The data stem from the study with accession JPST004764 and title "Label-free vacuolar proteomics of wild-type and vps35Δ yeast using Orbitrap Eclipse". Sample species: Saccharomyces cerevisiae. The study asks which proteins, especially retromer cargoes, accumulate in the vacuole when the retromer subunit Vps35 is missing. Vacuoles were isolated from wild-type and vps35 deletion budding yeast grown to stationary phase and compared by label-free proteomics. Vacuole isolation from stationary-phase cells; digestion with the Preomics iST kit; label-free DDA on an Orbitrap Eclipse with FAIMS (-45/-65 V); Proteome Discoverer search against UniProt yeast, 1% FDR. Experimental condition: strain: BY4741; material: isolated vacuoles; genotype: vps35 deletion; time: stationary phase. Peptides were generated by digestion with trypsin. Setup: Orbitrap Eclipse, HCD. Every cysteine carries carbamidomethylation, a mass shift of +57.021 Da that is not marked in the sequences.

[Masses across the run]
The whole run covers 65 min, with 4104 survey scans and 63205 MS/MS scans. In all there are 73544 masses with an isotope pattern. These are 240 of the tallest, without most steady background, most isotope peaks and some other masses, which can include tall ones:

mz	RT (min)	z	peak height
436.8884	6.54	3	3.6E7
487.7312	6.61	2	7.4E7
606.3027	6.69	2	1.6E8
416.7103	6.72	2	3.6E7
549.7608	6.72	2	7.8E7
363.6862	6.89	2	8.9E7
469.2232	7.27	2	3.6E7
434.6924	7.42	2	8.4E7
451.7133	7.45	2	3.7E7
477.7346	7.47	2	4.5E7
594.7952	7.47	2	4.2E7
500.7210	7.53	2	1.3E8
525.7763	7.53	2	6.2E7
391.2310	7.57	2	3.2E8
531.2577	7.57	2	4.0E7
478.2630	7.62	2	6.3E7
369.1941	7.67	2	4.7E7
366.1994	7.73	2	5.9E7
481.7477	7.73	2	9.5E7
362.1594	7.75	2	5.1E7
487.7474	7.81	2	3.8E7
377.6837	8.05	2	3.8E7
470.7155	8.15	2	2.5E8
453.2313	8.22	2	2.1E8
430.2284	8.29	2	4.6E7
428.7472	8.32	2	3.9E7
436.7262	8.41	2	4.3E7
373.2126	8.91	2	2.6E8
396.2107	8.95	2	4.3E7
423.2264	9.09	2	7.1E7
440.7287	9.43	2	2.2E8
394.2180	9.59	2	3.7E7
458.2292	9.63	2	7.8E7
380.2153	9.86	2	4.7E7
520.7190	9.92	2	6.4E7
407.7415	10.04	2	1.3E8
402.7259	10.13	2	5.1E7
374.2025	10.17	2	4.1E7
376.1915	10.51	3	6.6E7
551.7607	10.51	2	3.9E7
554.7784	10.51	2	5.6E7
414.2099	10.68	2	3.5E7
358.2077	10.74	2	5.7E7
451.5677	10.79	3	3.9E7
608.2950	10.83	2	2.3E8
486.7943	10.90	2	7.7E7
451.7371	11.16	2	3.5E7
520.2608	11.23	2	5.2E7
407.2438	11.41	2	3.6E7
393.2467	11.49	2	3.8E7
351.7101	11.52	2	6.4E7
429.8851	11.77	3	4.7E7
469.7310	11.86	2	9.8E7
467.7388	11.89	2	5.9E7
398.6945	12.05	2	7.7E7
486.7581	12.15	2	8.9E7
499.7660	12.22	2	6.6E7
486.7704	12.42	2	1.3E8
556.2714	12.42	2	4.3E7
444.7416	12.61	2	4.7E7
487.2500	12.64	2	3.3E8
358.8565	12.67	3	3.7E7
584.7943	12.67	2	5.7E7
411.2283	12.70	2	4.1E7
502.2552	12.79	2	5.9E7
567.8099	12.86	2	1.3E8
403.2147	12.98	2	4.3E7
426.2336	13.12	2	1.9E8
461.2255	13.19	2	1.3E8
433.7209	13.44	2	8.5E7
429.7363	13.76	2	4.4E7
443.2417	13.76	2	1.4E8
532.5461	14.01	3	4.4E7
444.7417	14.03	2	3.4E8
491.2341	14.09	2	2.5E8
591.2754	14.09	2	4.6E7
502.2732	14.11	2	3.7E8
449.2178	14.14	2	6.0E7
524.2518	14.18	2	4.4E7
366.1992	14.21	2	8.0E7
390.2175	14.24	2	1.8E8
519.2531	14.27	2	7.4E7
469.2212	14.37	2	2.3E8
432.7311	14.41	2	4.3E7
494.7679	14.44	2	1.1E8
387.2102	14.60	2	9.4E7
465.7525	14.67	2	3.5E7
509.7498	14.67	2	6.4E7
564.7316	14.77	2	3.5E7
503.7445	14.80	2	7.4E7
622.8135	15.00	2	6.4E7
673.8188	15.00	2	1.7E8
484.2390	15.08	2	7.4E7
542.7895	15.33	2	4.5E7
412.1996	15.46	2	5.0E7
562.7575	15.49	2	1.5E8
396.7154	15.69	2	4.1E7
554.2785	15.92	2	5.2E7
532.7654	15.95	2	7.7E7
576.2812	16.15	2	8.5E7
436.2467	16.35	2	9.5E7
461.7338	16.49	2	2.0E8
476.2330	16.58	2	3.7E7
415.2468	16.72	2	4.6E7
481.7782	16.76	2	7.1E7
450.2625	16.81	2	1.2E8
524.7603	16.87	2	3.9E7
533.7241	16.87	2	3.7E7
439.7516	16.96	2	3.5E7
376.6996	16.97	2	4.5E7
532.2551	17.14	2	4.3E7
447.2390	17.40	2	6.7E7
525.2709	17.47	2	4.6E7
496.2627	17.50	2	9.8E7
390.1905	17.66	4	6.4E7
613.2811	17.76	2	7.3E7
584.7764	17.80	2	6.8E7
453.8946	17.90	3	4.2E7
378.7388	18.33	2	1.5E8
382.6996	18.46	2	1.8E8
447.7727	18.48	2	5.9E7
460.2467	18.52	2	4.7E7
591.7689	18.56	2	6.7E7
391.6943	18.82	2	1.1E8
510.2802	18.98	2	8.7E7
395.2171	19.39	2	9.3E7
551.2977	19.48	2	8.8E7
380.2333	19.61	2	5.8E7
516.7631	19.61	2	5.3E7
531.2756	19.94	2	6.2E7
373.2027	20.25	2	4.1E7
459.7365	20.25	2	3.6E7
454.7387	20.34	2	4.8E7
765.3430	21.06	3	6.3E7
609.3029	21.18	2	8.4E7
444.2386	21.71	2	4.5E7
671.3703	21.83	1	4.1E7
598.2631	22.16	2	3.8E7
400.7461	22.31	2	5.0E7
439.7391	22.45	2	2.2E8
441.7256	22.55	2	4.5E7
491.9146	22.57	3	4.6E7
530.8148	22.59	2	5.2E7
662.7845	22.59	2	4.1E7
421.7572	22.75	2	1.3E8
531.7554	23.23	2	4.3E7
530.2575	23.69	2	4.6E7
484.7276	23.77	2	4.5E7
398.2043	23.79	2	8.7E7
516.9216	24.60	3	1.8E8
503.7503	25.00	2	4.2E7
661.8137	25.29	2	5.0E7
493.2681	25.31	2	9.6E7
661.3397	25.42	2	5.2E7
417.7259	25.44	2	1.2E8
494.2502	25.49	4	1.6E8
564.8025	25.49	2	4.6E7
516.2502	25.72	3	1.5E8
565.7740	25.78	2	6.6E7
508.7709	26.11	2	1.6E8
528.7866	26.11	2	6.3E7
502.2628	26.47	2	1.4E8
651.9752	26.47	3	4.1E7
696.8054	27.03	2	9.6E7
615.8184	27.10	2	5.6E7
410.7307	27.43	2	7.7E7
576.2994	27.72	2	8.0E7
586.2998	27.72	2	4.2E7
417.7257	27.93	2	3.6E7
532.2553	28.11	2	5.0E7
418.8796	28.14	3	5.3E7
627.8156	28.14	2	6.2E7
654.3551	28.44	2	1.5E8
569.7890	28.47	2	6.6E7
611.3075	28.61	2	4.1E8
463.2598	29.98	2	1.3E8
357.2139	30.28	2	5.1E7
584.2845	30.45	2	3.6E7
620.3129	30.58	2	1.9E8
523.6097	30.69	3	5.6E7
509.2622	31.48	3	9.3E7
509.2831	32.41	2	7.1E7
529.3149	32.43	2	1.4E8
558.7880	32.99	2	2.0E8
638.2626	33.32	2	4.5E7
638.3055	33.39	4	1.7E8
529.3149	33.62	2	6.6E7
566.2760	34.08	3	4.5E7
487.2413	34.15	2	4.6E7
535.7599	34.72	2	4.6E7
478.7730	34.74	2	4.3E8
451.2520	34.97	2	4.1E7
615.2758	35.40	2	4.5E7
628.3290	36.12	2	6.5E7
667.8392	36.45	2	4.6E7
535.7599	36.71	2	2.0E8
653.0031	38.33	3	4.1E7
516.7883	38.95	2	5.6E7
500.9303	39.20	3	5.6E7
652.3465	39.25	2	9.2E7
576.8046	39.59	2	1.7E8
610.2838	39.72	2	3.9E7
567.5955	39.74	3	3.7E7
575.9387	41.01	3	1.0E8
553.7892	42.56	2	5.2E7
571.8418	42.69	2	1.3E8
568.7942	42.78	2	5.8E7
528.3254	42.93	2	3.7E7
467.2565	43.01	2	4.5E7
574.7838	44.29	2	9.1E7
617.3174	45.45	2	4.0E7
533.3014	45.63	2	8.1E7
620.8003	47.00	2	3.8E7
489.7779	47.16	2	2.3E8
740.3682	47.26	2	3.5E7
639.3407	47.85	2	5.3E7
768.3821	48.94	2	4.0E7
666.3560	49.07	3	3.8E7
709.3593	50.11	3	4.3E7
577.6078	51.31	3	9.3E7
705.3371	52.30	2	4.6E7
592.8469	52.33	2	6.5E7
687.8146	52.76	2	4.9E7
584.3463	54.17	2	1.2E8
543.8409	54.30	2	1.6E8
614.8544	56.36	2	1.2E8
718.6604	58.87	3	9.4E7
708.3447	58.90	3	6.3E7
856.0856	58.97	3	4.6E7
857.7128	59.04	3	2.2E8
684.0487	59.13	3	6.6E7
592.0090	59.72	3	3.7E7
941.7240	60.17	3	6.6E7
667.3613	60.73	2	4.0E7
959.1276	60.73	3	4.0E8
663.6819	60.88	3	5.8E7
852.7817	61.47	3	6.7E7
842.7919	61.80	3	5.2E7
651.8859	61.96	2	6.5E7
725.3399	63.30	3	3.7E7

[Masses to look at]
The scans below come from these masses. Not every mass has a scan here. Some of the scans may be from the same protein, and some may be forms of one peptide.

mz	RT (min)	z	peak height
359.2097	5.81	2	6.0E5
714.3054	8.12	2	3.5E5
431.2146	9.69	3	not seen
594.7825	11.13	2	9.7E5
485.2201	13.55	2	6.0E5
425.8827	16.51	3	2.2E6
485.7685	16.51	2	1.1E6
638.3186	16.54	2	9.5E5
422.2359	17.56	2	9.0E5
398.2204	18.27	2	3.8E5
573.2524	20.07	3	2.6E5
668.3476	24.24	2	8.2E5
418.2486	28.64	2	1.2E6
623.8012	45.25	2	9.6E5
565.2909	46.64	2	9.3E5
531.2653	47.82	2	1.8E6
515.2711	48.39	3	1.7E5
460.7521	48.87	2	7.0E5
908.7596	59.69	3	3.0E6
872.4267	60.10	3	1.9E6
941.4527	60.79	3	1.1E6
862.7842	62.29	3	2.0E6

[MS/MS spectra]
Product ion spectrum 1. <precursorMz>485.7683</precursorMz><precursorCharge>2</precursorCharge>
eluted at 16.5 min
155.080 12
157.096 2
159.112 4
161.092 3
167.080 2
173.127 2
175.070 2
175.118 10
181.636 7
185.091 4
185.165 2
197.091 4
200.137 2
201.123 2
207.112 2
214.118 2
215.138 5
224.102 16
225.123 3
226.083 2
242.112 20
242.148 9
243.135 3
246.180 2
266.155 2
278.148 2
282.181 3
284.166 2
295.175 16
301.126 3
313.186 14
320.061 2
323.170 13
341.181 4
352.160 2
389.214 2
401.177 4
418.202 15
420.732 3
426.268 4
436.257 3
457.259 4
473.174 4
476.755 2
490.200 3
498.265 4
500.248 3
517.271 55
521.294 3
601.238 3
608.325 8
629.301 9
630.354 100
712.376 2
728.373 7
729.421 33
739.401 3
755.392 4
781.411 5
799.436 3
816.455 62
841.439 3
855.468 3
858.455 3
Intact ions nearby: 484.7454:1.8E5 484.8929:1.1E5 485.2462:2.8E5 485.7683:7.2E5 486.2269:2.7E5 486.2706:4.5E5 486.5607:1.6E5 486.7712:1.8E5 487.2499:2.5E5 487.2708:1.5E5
Leading candidate: GPSVIVNER [99%]
Assigned peaks: 155.080 is b2+, 157.096 is internal PS-CO, 167.080 is internal PS-H2O, 175.118 is y1+, 185.091 is internal PS, 214.118 is a3+, 224.102 is b3-H2O+, 242.112 is b3+, 313.186 is a4+, 323.170 is b4-H2O+, 341.181 is b4+, 401.177 is y3-NH3+, 418.202 is y3+, 426.268 is internal VIVN, 436.257 is b5-H2O+, 457.259 is y8++, 500.248 is y4-NH3+, 517.271 is y4+, 630.354 is y5+, 729.421 is y6+, 816.455 is y7+

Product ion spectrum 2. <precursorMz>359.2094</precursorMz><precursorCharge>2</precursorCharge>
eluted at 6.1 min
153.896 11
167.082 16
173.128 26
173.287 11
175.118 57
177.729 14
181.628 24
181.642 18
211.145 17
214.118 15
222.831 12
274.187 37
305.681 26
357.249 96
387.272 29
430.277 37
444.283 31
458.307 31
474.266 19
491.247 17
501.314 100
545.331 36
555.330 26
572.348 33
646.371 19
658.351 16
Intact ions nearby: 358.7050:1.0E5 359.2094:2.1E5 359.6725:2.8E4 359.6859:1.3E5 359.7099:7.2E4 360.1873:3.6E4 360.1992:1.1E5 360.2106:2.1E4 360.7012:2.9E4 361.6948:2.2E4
Leading candidate: ATTSPLK [98%]
Assigned peaks: 357.249 is y3+, 444.283 is y4+, 545.331 is y5+, 646.371 is y6+

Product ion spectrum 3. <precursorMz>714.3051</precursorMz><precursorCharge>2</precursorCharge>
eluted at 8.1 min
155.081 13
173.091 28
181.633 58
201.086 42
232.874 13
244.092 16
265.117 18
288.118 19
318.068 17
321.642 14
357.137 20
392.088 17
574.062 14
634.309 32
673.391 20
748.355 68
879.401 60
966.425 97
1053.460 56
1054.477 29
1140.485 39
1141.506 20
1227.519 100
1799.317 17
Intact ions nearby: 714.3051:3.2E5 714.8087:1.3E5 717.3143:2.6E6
Leading candidate: AESSSSMNSTEAAR [99%]
Assigned peaks: 173.091 is a2+, 201.086 is b2+, 288.118 is b3+, 357.137 is b4-H2O+, 634.309 is y6+, 748.355 is y7+, 879.401 is y8+, 966.425 is y9+, 1053.460 is y10+, 1140.485 is y11+, 1227.519 is y12+

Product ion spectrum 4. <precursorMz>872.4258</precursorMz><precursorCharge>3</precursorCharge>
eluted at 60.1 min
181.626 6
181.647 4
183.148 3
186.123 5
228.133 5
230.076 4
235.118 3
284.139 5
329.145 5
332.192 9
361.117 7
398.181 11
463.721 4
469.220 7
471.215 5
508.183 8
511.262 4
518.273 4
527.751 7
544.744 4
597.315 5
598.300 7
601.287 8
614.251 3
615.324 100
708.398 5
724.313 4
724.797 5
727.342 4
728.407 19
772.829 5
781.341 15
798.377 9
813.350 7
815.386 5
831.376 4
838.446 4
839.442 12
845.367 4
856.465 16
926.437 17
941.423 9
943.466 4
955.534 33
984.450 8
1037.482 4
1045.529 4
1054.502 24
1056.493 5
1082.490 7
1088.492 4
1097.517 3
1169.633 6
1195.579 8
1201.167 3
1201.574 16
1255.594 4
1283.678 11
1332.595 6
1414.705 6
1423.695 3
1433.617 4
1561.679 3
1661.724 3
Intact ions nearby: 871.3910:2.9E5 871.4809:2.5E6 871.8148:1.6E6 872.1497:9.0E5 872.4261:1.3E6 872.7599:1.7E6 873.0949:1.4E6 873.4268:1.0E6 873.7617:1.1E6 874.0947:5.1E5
Leading candidate: IPHYTDAQQFMNDVVQIPWNAK [99%]
Assigned peaks: 183.148 is a2+, 228.133 is internal VQ, 230.076 is internal ND, 235.118 is internal PH, 284.139 is internal PW, 329.145 is internal NDV, 332.192 is y3+, 361.117 is internal MND, 398.181 is internal PHY, 463.721 is b8++, 469.220 is internal PWNA, 508.183 is internal FMND, 511.262 is b4+, 518.273 is y4+, 527.751 is b9++, 598.300 is y5-NH3+, 601.287 is b10++, 615.324 is y5+, 727.342 is b6+, 728.407 is y6+, 772.829 is b13-NH3++, 781.341 is b13++, 798.377 is b7+, 839.442 is y7-NH3+, 856.465 is y7+, 926.437 is b8+, 955.534 is y8+, 1037.482 is b9-NH3+, 1054.502 is b9+, 1169.633 is y10+, 1201.574 is b10+, 1283.678 is y11+, 1332.595 is b11+, 1414.705 is y12+, 1561.679 is b13+
Probably mixed in: YFYHLSGVDIPASAILFNCSTDK, charge 3, m/z 873.42; its peaks: 984.450 is y8+, 1082.490 is b9+, 1195.579 is b10+, 1255.594 is y11+, 1423.695 is y13+

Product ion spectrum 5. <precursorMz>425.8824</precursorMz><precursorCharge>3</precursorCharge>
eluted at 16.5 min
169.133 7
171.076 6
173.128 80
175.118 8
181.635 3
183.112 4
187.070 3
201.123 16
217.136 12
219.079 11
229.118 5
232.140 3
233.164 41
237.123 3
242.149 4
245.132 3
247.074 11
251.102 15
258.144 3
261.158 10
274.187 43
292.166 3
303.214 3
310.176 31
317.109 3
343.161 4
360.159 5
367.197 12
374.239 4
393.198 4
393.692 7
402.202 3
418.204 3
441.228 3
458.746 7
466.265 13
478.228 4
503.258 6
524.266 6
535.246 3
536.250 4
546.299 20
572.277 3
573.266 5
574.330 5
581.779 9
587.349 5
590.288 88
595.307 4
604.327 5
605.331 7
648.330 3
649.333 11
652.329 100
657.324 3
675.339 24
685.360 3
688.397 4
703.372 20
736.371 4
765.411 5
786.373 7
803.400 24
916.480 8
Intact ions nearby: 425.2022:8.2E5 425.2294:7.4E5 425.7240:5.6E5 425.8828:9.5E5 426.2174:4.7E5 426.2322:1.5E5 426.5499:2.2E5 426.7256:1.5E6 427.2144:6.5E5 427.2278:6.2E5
Leading candidate: IDMLQEGGERK [99%]
Assigned peaks: 201.123 is a2+, 229.118 is b2+, 303.214 is y2+, 360.159 is b3+, 393.198 is y7-H2O++, 393.692 is y7-NH3++, 402.202 is y7++, 458.746 is y8++, 524.266 is y9++, 546.299 is y5+, 573.266 is y10-NH3++, 581.779 is y10++, 657.324 is y6-H2O+, 675.339 is y6+, 786.373 is y7-NH3+, 803.400 is y7+, 916.480 is y8+
Probably mixed in: SLGEVGYK, charge 2, m/z 426.73; its peaks: 258.144 is b3+, 310.176 is y2+, 367.197 is y3+, 466.265 is y4+, 595.307 is y5+, 652.329 is y6+, 765.411 is y7+

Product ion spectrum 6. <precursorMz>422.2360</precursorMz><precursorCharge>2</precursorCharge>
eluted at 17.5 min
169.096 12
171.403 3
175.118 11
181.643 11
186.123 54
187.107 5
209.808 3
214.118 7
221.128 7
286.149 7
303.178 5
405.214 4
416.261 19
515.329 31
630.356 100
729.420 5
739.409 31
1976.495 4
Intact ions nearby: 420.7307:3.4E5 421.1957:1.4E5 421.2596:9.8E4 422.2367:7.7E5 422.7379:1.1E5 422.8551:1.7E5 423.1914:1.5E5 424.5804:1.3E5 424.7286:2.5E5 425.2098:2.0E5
Leading candidate: NVDVLQR [99%]
Assigned peaks: 175.118 is y1+, 186.123 is a2+, 214.118 is b2+, 286.149 is y2-NH3+, 303.178 is y2+, 416.261 is y3+, 515.329 is y4+, 630.356 is y5+, 729.420 is y6+

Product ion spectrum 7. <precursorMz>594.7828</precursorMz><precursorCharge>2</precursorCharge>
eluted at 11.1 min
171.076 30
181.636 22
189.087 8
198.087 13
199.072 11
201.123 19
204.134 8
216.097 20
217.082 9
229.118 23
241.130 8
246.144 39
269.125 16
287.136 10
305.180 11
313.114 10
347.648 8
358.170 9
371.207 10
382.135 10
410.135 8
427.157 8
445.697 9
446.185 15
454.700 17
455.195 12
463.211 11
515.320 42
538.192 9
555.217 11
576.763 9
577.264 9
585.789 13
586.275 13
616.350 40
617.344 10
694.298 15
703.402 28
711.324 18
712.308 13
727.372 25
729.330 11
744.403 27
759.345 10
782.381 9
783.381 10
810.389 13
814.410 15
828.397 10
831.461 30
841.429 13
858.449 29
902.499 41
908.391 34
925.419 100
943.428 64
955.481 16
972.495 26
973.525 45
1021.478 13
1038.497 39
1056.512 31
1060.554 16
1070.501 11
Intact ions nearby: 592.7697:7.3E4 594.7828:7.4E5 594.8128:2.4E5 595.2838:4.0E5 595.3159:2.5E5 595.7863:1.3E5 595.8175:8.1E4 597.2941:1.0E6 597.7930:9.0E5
Leading candidate: ESNNQRVDLN [99%]
Assigned peaks: 189.087 is a2+, 199.072 is b2-H2O+, 217.082 is b2+, 229.118 is y2-NH3+, 246.144 is y2+, 313.114 is b3-H2O+, 371.207 is internal RVD, 427.157 is b4-H2O+, 463.211 is b8-H2O++, 555.217 is b5-H2O+, 585.789 is precursor-H2O++, 586.275 is precursor-NH3++, 616.350 is y5+, 711.324 is b6-H2O+, 712.308 is b6-NH3+, 727.372 is y6-NH3+, 729.330 is b6+, 744.403 is y6+, 810.389 is b7-H2O+, 828.397 is b7+, 841.429 is y7-NH3+, 858.449 is y7+, 925.419 is b8-H2O+, 943.428 is b8+, 972.495 is y8+, 1038.497 is b9-H2O+, 1056.512 is b9+

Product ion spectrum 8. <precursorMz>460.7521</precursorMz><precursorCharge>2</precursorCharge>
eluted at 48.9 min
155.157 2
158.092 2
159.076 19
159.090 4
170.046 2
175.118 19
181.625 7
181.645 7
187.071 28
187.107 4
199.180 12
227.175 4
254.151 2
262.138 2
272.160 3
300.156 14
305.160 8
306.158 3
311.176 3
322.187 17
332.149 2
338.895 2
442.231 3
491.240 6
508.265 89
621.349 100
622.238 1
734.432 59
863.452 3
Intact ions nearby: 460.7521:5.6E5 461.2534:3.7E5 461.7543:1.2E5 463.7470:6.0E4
Leading candidate: GEILWFR [99%]
Assigned peaks: 158.092 is y1-NH3+, 159.076 is a2+, 159.090 is imm(W), 175.118 is y1+, 187.071 is b2+, 199.180 is internal IL-CO, 227.175 is internal IL, 272.160 is a3+, 300.156 is b3+, 305.160 is y2-NH3+, 311.176 is y4++, 322.187 is y2+, 491.240 is y3-NH3+, 508.265 is y3+, 621.349 is y4+, 734.432 is y5+

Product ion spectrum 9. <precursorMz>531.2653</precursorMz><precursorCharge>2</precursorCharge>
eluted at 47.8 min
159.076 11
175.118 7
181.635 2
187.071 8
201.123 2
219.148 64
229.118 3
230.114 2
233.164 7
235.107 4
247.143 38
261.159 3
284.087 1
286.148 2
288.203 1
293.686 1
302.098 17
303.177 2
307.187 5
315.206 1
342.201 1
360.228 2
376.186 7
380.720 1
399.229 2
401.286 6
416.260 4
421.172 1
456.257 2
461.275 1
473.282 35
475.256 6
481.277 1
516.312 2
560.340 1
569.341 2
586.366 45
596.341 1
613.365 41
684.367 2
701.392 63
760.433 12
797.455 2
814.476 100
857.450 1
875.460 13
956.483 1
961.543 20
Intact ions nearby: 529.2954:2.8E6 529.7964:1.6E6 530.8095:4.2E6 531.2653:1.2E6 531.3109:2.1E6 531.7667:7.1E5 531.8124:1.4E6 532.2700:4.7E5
Leading candidate: DADFPDLIR [99%]
Assigned peaks: 159.076 is a2+, 175.118 is y1+, 187.071 is b2+, 284.087 is b3-H2O+, 288.203 is y2+, 302.098 is b3+, 307.187 is y5++, 342.201 is internal DLI, 380.720 is y6++, 401.286 is y3+, 516.312 is y4+, 596.341 is y5-NH3+, 613.365 is y5+, 760.433 is y6+, 857.450 is y7-H2O+, 875.460 is y7+

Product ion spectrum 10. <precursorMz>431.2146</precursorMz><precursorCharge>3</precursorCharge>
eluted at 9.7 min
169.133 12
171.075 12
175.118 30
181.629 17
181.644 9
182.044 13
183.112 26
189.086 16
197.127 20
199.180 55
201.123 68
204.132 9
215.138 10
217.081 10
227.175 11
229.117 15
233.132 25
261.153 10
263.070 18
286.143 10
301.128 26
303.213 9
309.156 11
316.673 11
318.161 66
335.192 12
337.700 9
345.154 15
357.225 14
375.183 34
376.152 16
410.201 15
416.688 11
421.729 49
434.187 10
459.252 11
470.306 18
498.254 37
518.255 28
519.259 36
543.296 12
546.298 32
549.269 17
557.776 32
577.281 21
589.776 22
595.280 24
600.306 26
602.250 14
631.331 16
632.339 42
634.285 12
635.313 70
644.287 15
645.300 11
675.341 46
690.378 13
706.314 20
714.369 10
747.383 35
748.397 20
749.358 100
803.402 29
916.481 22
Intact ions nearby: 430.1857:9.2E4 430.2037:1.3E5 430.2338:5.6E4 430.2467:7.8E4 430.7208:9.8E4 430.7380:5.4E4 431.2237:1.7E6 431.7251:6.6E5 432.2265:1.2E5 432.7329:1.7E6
Compared with scan 5, this peptide measures about 16.00 Da heavier. Recurring here: that scan's b2+, y2+, y5+, y6+, y7+ and y8+. Moved by the same mass, divided by the ion's charge: scan 5's b3+ to 376.152, y10++ to 589.776.
Leading candidate: IDM(ox)LQEGGERK [99%]
Assigned peaks: 201.123 is a2+, 229.117 is b2+, 303.213 is y2+, 376.152 is b3+, 546.298 is y5+, 557.776 is y10-CH4SO++, 589.776 is y10++, 675.341 is y6+, 803.402 is y7+, 916.481 is y8+

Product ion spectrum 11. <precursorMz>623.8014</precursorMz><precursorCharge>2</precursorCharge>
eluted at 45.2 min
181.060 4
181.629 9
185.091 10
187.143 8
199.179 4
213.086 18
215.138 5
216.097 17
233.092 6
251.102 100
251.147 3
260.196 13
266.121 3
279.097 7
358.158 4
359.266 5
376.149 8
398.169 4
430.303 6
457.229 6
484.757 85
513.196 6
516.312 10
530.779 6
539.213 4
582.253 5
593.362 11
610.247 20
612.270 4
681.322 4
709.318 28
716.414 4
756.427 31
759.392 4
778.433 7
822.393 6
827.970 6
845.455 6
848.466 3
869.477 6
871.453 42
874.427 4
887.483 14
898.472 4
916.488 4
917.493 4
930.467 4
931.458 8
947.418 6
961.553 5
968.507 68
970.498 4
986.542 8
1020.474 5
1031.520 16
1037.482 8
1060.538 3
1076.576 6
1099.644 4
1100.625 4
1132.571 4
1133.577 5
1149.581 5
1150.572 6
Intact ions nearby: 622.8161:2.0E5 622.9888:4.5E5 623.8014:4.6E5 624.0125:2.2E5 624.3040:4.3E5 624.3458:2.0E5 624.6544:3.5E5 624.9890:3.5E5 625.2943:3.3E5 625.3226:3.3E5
Leading candidate: DYPDYYAVIK [99%]
Assigned peaks: 185.091 is internal PD-CO, 213.086 is internal PD, 251.102 is a2+, 260.196 is y2+, 279.097 is b2+, 359.266 is y3+, 376.149 is b3+, 398.169 is internal YYA, 430.303 is y4+, 484.757 is y8++, 513.196 is internal DYYA, 539.213 is internal YPDY, 593.362 is y5+, 610.247 is internal PDYYA, 709.318 is internal PDYYAV, 756.427 is y6+, 871.453 is y7+, 968.507 is y8+

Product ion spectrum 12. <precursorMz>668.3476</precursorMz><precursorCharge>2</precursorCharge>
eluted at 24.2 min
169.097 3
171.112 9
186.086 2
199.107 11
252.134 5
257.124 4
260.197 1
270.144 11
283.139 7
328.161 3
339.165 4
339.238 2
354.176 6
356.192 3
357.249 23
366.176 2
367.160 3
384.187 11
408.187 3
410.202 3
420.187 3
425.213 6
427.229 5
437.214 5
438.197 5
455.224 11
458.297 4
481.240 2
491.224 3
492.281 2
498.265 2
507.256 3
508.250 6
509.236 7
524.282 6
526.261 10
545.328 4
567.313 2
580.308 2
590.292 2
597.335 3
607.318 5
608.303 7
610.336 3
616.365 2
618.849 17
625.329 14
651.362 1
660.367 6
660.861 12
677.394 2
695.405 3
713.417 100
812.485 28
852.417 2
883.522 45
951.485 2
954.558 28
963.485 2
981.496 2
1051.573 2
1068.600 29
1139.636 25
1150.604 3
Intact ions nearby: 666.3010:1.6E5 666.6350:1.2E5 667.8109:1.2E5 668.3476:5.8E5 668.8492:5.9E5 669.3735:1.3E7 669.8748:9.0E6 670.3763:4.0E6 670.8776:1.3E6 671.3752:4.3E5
Leading candidate: IAEAVNNYNSLK [90%]
Assigned peaks: 260.197 is y2+, 580.308 is b6-H2O+, 607.318 is y5-NH3+, 852.417 is y7+, 951.485 is y8+

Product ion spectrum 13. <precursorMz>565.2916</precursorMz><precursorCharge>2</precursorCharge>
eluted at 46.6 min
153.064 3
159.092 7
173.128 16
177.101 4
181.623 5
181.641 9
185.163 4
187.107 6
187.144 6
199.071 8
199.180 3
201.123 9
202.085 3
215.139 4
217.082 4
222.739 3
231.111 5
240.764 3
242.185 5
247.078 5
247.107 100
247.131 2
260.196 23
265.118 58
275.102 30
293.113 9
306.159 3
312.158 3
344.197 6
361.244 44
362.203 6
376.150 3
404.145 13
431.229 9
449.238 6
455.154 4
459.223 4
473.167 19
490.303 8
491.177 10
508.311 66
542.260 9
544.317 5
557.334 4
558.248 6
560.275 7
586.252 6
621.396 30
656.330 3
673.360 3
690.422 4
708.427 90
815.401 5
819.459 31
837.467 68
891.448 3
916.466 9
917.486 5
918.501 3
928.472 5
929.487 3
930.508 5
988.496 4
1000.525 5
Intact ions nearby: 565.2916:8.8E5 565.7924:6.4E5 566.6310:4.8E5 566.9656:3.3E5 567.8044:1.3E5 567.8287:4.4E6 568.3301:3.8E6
Leading candidate: EYESLFTLK [99%]
Assigned peaks: 173.128 is internal SL-CO, 187.144 is internal TL-CO, 199.071 is internal ES-H2O, 201.123 is internal SL, 215.139 is internal TL, 217.082 is internal ES, 242.185 is y2-H2O+, 260.196 is y2+, 265.118 is a2+, 275.102 is b2-H2O+, 293.113 is b2+, 344.197 is internal LFT-H2O, 361.244 is y3+, 362.203 is internal LFT, 404.145 is b3-H2O+, 449.238 is internal SLFT, 490.303 is y4-H2O+, 491.177 is b4-H2O+, 508.311 is y4+, 621.396 is y5+, 690.422 is y6-H2O+, 708.427 is y6+, 819.459 is y7-H2O+, 837.467 is y7+, 1000.525 is y8+

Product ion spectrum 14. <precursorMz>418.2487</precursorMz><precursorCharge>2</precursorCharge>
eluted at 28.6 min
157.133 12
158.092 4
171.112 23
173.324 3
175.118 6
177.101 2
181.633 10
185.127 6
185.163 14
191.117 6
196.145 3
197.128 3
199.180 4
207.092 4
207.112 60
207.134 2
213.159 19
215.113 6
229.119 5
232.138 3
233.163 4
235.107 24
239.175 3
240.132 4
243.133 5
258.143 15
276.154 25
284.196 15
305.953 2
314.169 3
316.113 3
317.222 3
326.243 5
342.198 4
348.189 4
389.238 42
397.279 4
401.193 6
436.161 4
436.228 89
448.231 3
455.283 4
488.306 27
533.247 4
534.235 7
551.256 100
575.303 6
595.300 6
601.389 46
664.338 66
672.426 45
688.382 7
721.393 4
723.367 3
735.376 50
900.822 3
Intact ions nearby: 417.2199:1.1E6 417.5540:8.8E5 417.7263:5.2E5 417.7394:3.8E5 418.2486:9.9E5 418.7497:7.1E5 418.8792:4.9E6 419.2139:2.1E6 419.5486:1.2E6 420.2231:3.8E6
Leading candidate: YALVLEK [98%]
Assigned peaks: 207.112 is a2+, 235.107 is b2+, 258.143 is y2-H2O+, 276.154 is y2+, 284.196 is internal ALV, 326.243 is internal LVL, 342.198 is internal VLE, 348.189 is b3+, 389.238 is y3+, 397.279 is internal ALVL, 455.283 is internal LVLE, 488.306 is y4+, 601.389 is y5+, 672.426 is y6+

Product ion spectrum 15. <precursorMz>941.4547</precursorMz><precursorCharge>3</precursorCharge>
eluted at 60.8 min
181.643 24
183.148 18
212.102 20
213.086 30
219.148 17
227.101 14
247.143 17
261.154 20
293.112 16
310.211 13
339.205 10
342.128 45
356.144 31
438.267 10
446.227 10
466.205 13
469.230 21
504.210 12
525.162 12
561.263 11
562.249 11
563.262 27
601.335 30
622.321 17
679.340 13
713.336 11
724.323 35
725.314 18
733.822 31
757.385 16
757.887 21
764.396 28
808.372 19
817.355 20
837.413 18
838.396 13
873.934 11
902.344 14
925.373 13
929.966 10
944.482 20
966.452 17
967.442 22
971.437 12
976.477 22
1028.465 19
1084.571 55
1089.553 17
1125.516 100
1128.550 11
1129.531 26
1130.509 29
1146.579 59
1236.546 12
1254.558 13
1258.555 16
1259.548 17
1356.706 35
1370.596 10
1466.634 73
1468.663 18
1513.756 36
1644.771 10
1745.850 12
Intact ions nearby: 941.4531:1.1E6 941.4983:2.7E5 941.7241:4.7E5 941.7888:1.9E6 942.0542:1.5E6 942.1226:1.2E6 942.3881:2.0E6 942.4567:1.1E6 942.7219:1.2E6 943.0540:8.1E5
Leading candidate: YPQLVYPDLGPLPDEPGYEEFQQK [99%]
Assigned peaks: 342.128 is internal PDE, 438.267 is internal PQLV, 563.262 is y9++, 601.335 is b5+, 679.340 is y5+, 725.314 is y12-NH3++, 733.822 is y12++, 764.396 is b6+, 808.372 is y6+, 971.437 is y7+, 976.477 is b8+, 1028.465 is y8+, 1089.553 is b9+, 1125.516 is y9+, 1146.579 is b10+, 1236.546 is y10-H2O+, 1254.558 is y10+, 1356.706 is b12+, 1466.634 is y12+
Probably mixed in: VFMDYDMMASPNYEYEIYDANNK, charge 3, m/z 941.72; its peaks: 247.143 is b2+, 261.154 is y2+, 561.263 is y5+, 724.323 is y6+, 902.344 is b7+, 966.452 is y8+, 1258.555 is y10+

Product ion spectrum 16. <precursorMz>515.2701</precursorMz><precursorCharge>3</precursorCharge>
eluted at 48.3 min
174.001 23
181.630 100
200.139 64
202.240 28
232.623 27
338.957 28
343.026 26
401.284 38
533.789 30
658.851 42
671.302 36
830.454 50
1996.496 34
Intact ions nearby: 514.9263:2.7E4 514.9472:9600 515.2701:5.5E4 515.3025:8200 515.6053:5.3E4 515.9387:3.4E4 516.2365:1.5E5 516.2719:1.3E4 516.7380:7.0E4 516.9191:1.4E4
Leading candidate: NISYHVGDWALLR [85%] / something unlisted [15%]
Assigned peaks: 200.139 is a2+, 401.284 is y3+, 533.789 is y9++, 658.851 is y11++, 830.454 is y7+

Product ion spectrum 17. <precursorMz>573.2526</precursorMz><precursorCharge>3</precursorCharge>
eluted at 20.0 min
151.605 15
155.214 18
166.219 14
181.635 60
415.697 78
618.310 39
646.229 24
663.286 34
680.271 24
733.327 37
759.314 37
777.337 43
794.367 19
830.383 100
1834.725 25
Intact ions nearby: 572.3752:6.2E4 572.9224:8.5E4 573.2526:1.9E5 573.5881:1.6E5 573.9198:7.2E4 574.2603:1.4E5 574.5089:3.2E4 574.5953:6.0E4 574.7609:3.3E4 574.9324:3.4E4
Leading candidate: DKDDDGLEPDVENEK [90%]
Assigned peaks: 415.697 is y7++, 618.310 is y5+, 646.229 is b6+, 733.327 is y6+, 759.314 is b7+, 830.383 is y7+

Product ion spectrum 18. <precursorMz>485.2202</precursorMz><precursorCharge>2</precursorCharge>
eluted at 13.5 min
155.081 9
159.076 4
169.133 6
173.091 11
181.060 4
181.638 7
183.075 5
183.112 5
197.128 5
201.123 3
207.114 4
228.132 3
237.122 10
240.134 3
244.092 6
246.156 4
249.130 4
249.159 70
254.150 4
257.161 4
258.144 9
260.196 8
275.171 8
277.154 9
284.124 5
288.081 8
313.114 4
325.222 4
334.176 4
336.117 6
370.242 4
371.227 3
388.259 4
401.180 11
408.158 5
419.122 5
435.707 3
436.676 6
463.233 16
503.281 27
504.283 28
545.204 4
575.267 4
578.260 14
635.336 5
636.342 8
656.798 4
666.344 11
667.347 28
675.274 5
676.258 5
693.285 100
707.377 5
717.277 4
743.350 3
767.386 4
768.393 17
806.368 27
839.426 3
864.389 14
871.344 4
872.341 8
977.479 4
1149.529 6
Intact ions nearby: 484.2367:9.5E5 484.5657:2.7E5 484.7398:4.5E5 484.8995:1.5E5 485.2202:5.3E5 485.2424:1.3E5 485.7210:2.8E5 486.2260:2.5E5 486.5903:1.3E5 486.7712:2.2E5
Leading candidate: YIDDGMQK [99%]
Assigned peaks: 249.159 is a2+, 257.161 is y2-H2O+, 258.144 is y2-NH3+, 275.171 is y2+, 277.154 is b2+, 288.081 is internal DDG, 419.122 is internal DDGM, 463.233 is y4+, 578.260 is y5+, 675.274 is y6-H2O+, 676.258 is y6-NH3+, 693.285 is y6+, 806.368 is y7+

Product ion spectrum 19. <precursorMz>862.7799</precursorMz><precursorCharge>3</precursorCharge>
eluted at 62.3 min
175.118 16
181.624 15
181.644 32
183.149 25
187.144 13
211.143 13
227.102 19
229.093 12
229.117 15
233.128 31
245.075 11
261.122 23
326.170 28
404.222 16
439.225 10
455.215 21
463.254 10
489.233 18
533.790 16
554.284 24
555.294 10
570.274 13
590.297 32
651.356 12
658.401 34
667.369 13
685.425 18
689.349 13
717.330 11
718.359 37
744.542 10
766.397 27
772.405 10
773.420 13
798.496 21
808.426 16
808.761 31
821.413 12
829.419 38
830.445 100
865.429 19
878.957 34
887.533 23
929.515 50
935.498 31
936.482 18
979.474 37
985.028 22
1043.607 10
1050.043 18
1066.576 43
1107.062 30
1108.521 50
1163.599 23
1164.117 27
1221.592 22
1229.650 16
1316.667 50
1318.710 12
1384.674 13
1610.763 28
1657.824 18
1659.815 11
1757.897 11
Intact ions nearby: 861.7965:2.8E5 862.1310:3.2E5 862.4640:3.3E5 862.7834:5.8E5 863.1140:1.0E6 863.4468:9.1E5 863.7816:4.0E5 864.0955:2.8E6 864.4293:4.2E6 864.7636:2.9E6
Leading candidate: YPLDEVIVNNISYHVGDWALLR [99%]
Assigned peaks: 175.118 is y1+, 183.149 is internal PL-CO, 211.143 is internal PL, 229.093 is internal NN, 229.117 is internal LD, 233.128 is a2+, 245.075 is internal DE, 261.122 is b2+, 326.170 is internal PLD, 455.215 is internal PLDE, 489.233 is b4+, 533.790 is y9++, 554.284 is internal PLDEV, 658.401 is y5+, 772.405 is y13++, 773.420 is y6+, 808.426 is y21+++, 808.761 is y21+++ 13C, 829.419 is b14++, 830.445 is b7+, 878.957 is b15++, 929.515 is b8+, 935.498 is y16++, 985.028 is y17++, 1066.576 is y9+, 1107.062 is y19++, 1163.599 is y20++, 1229.650 is y10+, 1316.667 is y11+, 1657.824 is b14+

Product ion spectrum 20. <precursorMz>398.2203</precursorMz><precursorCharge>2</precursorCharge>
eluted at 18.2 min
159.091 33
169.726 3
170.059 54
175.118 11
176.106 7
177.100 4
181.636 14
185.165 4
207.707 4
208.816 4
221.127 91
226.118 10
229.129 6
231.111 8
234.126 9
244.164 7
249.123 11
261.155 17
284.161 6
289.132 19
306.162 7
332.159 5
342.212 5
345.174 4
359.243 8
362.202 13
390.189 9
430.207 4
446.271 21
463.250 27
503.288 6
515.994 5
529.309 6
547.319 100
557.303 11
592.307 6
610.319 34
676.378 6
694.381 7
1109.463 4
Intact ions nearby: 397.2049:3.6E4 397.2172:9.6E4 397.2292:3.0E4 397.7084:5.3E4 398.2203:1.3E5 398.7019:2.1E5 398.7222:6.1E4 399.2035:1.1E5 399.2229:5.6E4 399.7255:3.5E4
Leading candidate: TFTSLAR [99%]
Assigned peaks: 175.118 is y1+, 221.127 is a2+, 229.129 is y2-NH3+, 231.111 is b2-H2O+, 249.123 is b2+, 332.159 is b3-H2O+, 342.212 is y3-NH3+, 359.243 is y3+, 446.271 is y4+, 529.309 is y5-H2O+, 547.319 is y5+, 676.378 is y6-H2O+, 694.381 is y6+

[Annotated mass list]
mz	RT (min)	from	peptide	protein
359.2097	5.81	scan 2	ATTSPLK	GLE2
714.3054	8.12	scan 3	AESSSSMNSTEAAR	RSC2
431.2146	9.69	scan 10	IDM(ox)LQEGGERK	VPS21
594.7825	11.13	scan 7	ESNNQRVDLN	VPS21
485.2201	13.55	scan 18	YIDDGMQK	GLE2
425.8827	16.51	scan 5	IDMLQEGGERK	VPS21
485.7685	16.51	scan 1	GPSVIVNER	RSC2
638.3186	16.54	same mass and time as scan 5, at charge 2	IDMLQEGGERK	VPS21
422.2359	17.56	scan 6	NVDVLQR	RSC2
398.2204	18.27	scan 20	TFTSLAR	RSC2
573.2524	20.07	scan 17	DKDDDGLEPDVENEK	RSC2
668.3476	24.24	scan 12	IAEAVNNYNSLK	CNL1 (or a close relative)
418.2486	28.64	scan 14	YALVLEK	RSC2
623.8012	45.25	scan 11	DYPDYYAVIK	RSC2
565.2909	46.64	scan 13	EYESLFTLK	RSC2
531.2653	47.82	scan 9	DADFPDLIR	RSC2
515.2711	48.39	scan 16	NISYHVGDWALLR	RSC2
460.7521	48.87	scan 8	GEILWFR	RSC2
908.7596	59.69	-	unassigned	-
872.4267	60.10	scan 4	IPHYTDAQQFMNDVVQIPWNAK	RSC2
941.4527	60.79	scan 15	YPQLVYPDLGPLPDEPGYEEFQQK	RSC2
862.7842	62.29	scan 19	YPLDEVIVNNISYHVGDWALLR	RSC2

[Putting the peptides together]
- Scans 1, 3, 4, 6, 8, 9, 11, 13, 14, 15, 16, 17, 19 and 20: 14 peptides of Chromatin structure-remodeling complex subunit RSC2 (RSC2, Q06488). These scans cover residues 24-32, 51-60, 72-93, 105-111, 125-148, 164-177, 214-222, 374-380, 398-419, 758-764, 787-802 and 843-857 of its 889 residues.
- Scans 2 and 18: 2 peptides of mRNA export factor GLE2 (GLE2, P40066). These scans cover residues 202-208 and 236-243 of its 365 residues.
- Scans 5, 7 and 10: 2 peptides of Vacuolar protein sorting-associated protein 21 (VPS21, P36017). These scans cover residues 122-132 and 187-196 of its 210 residues.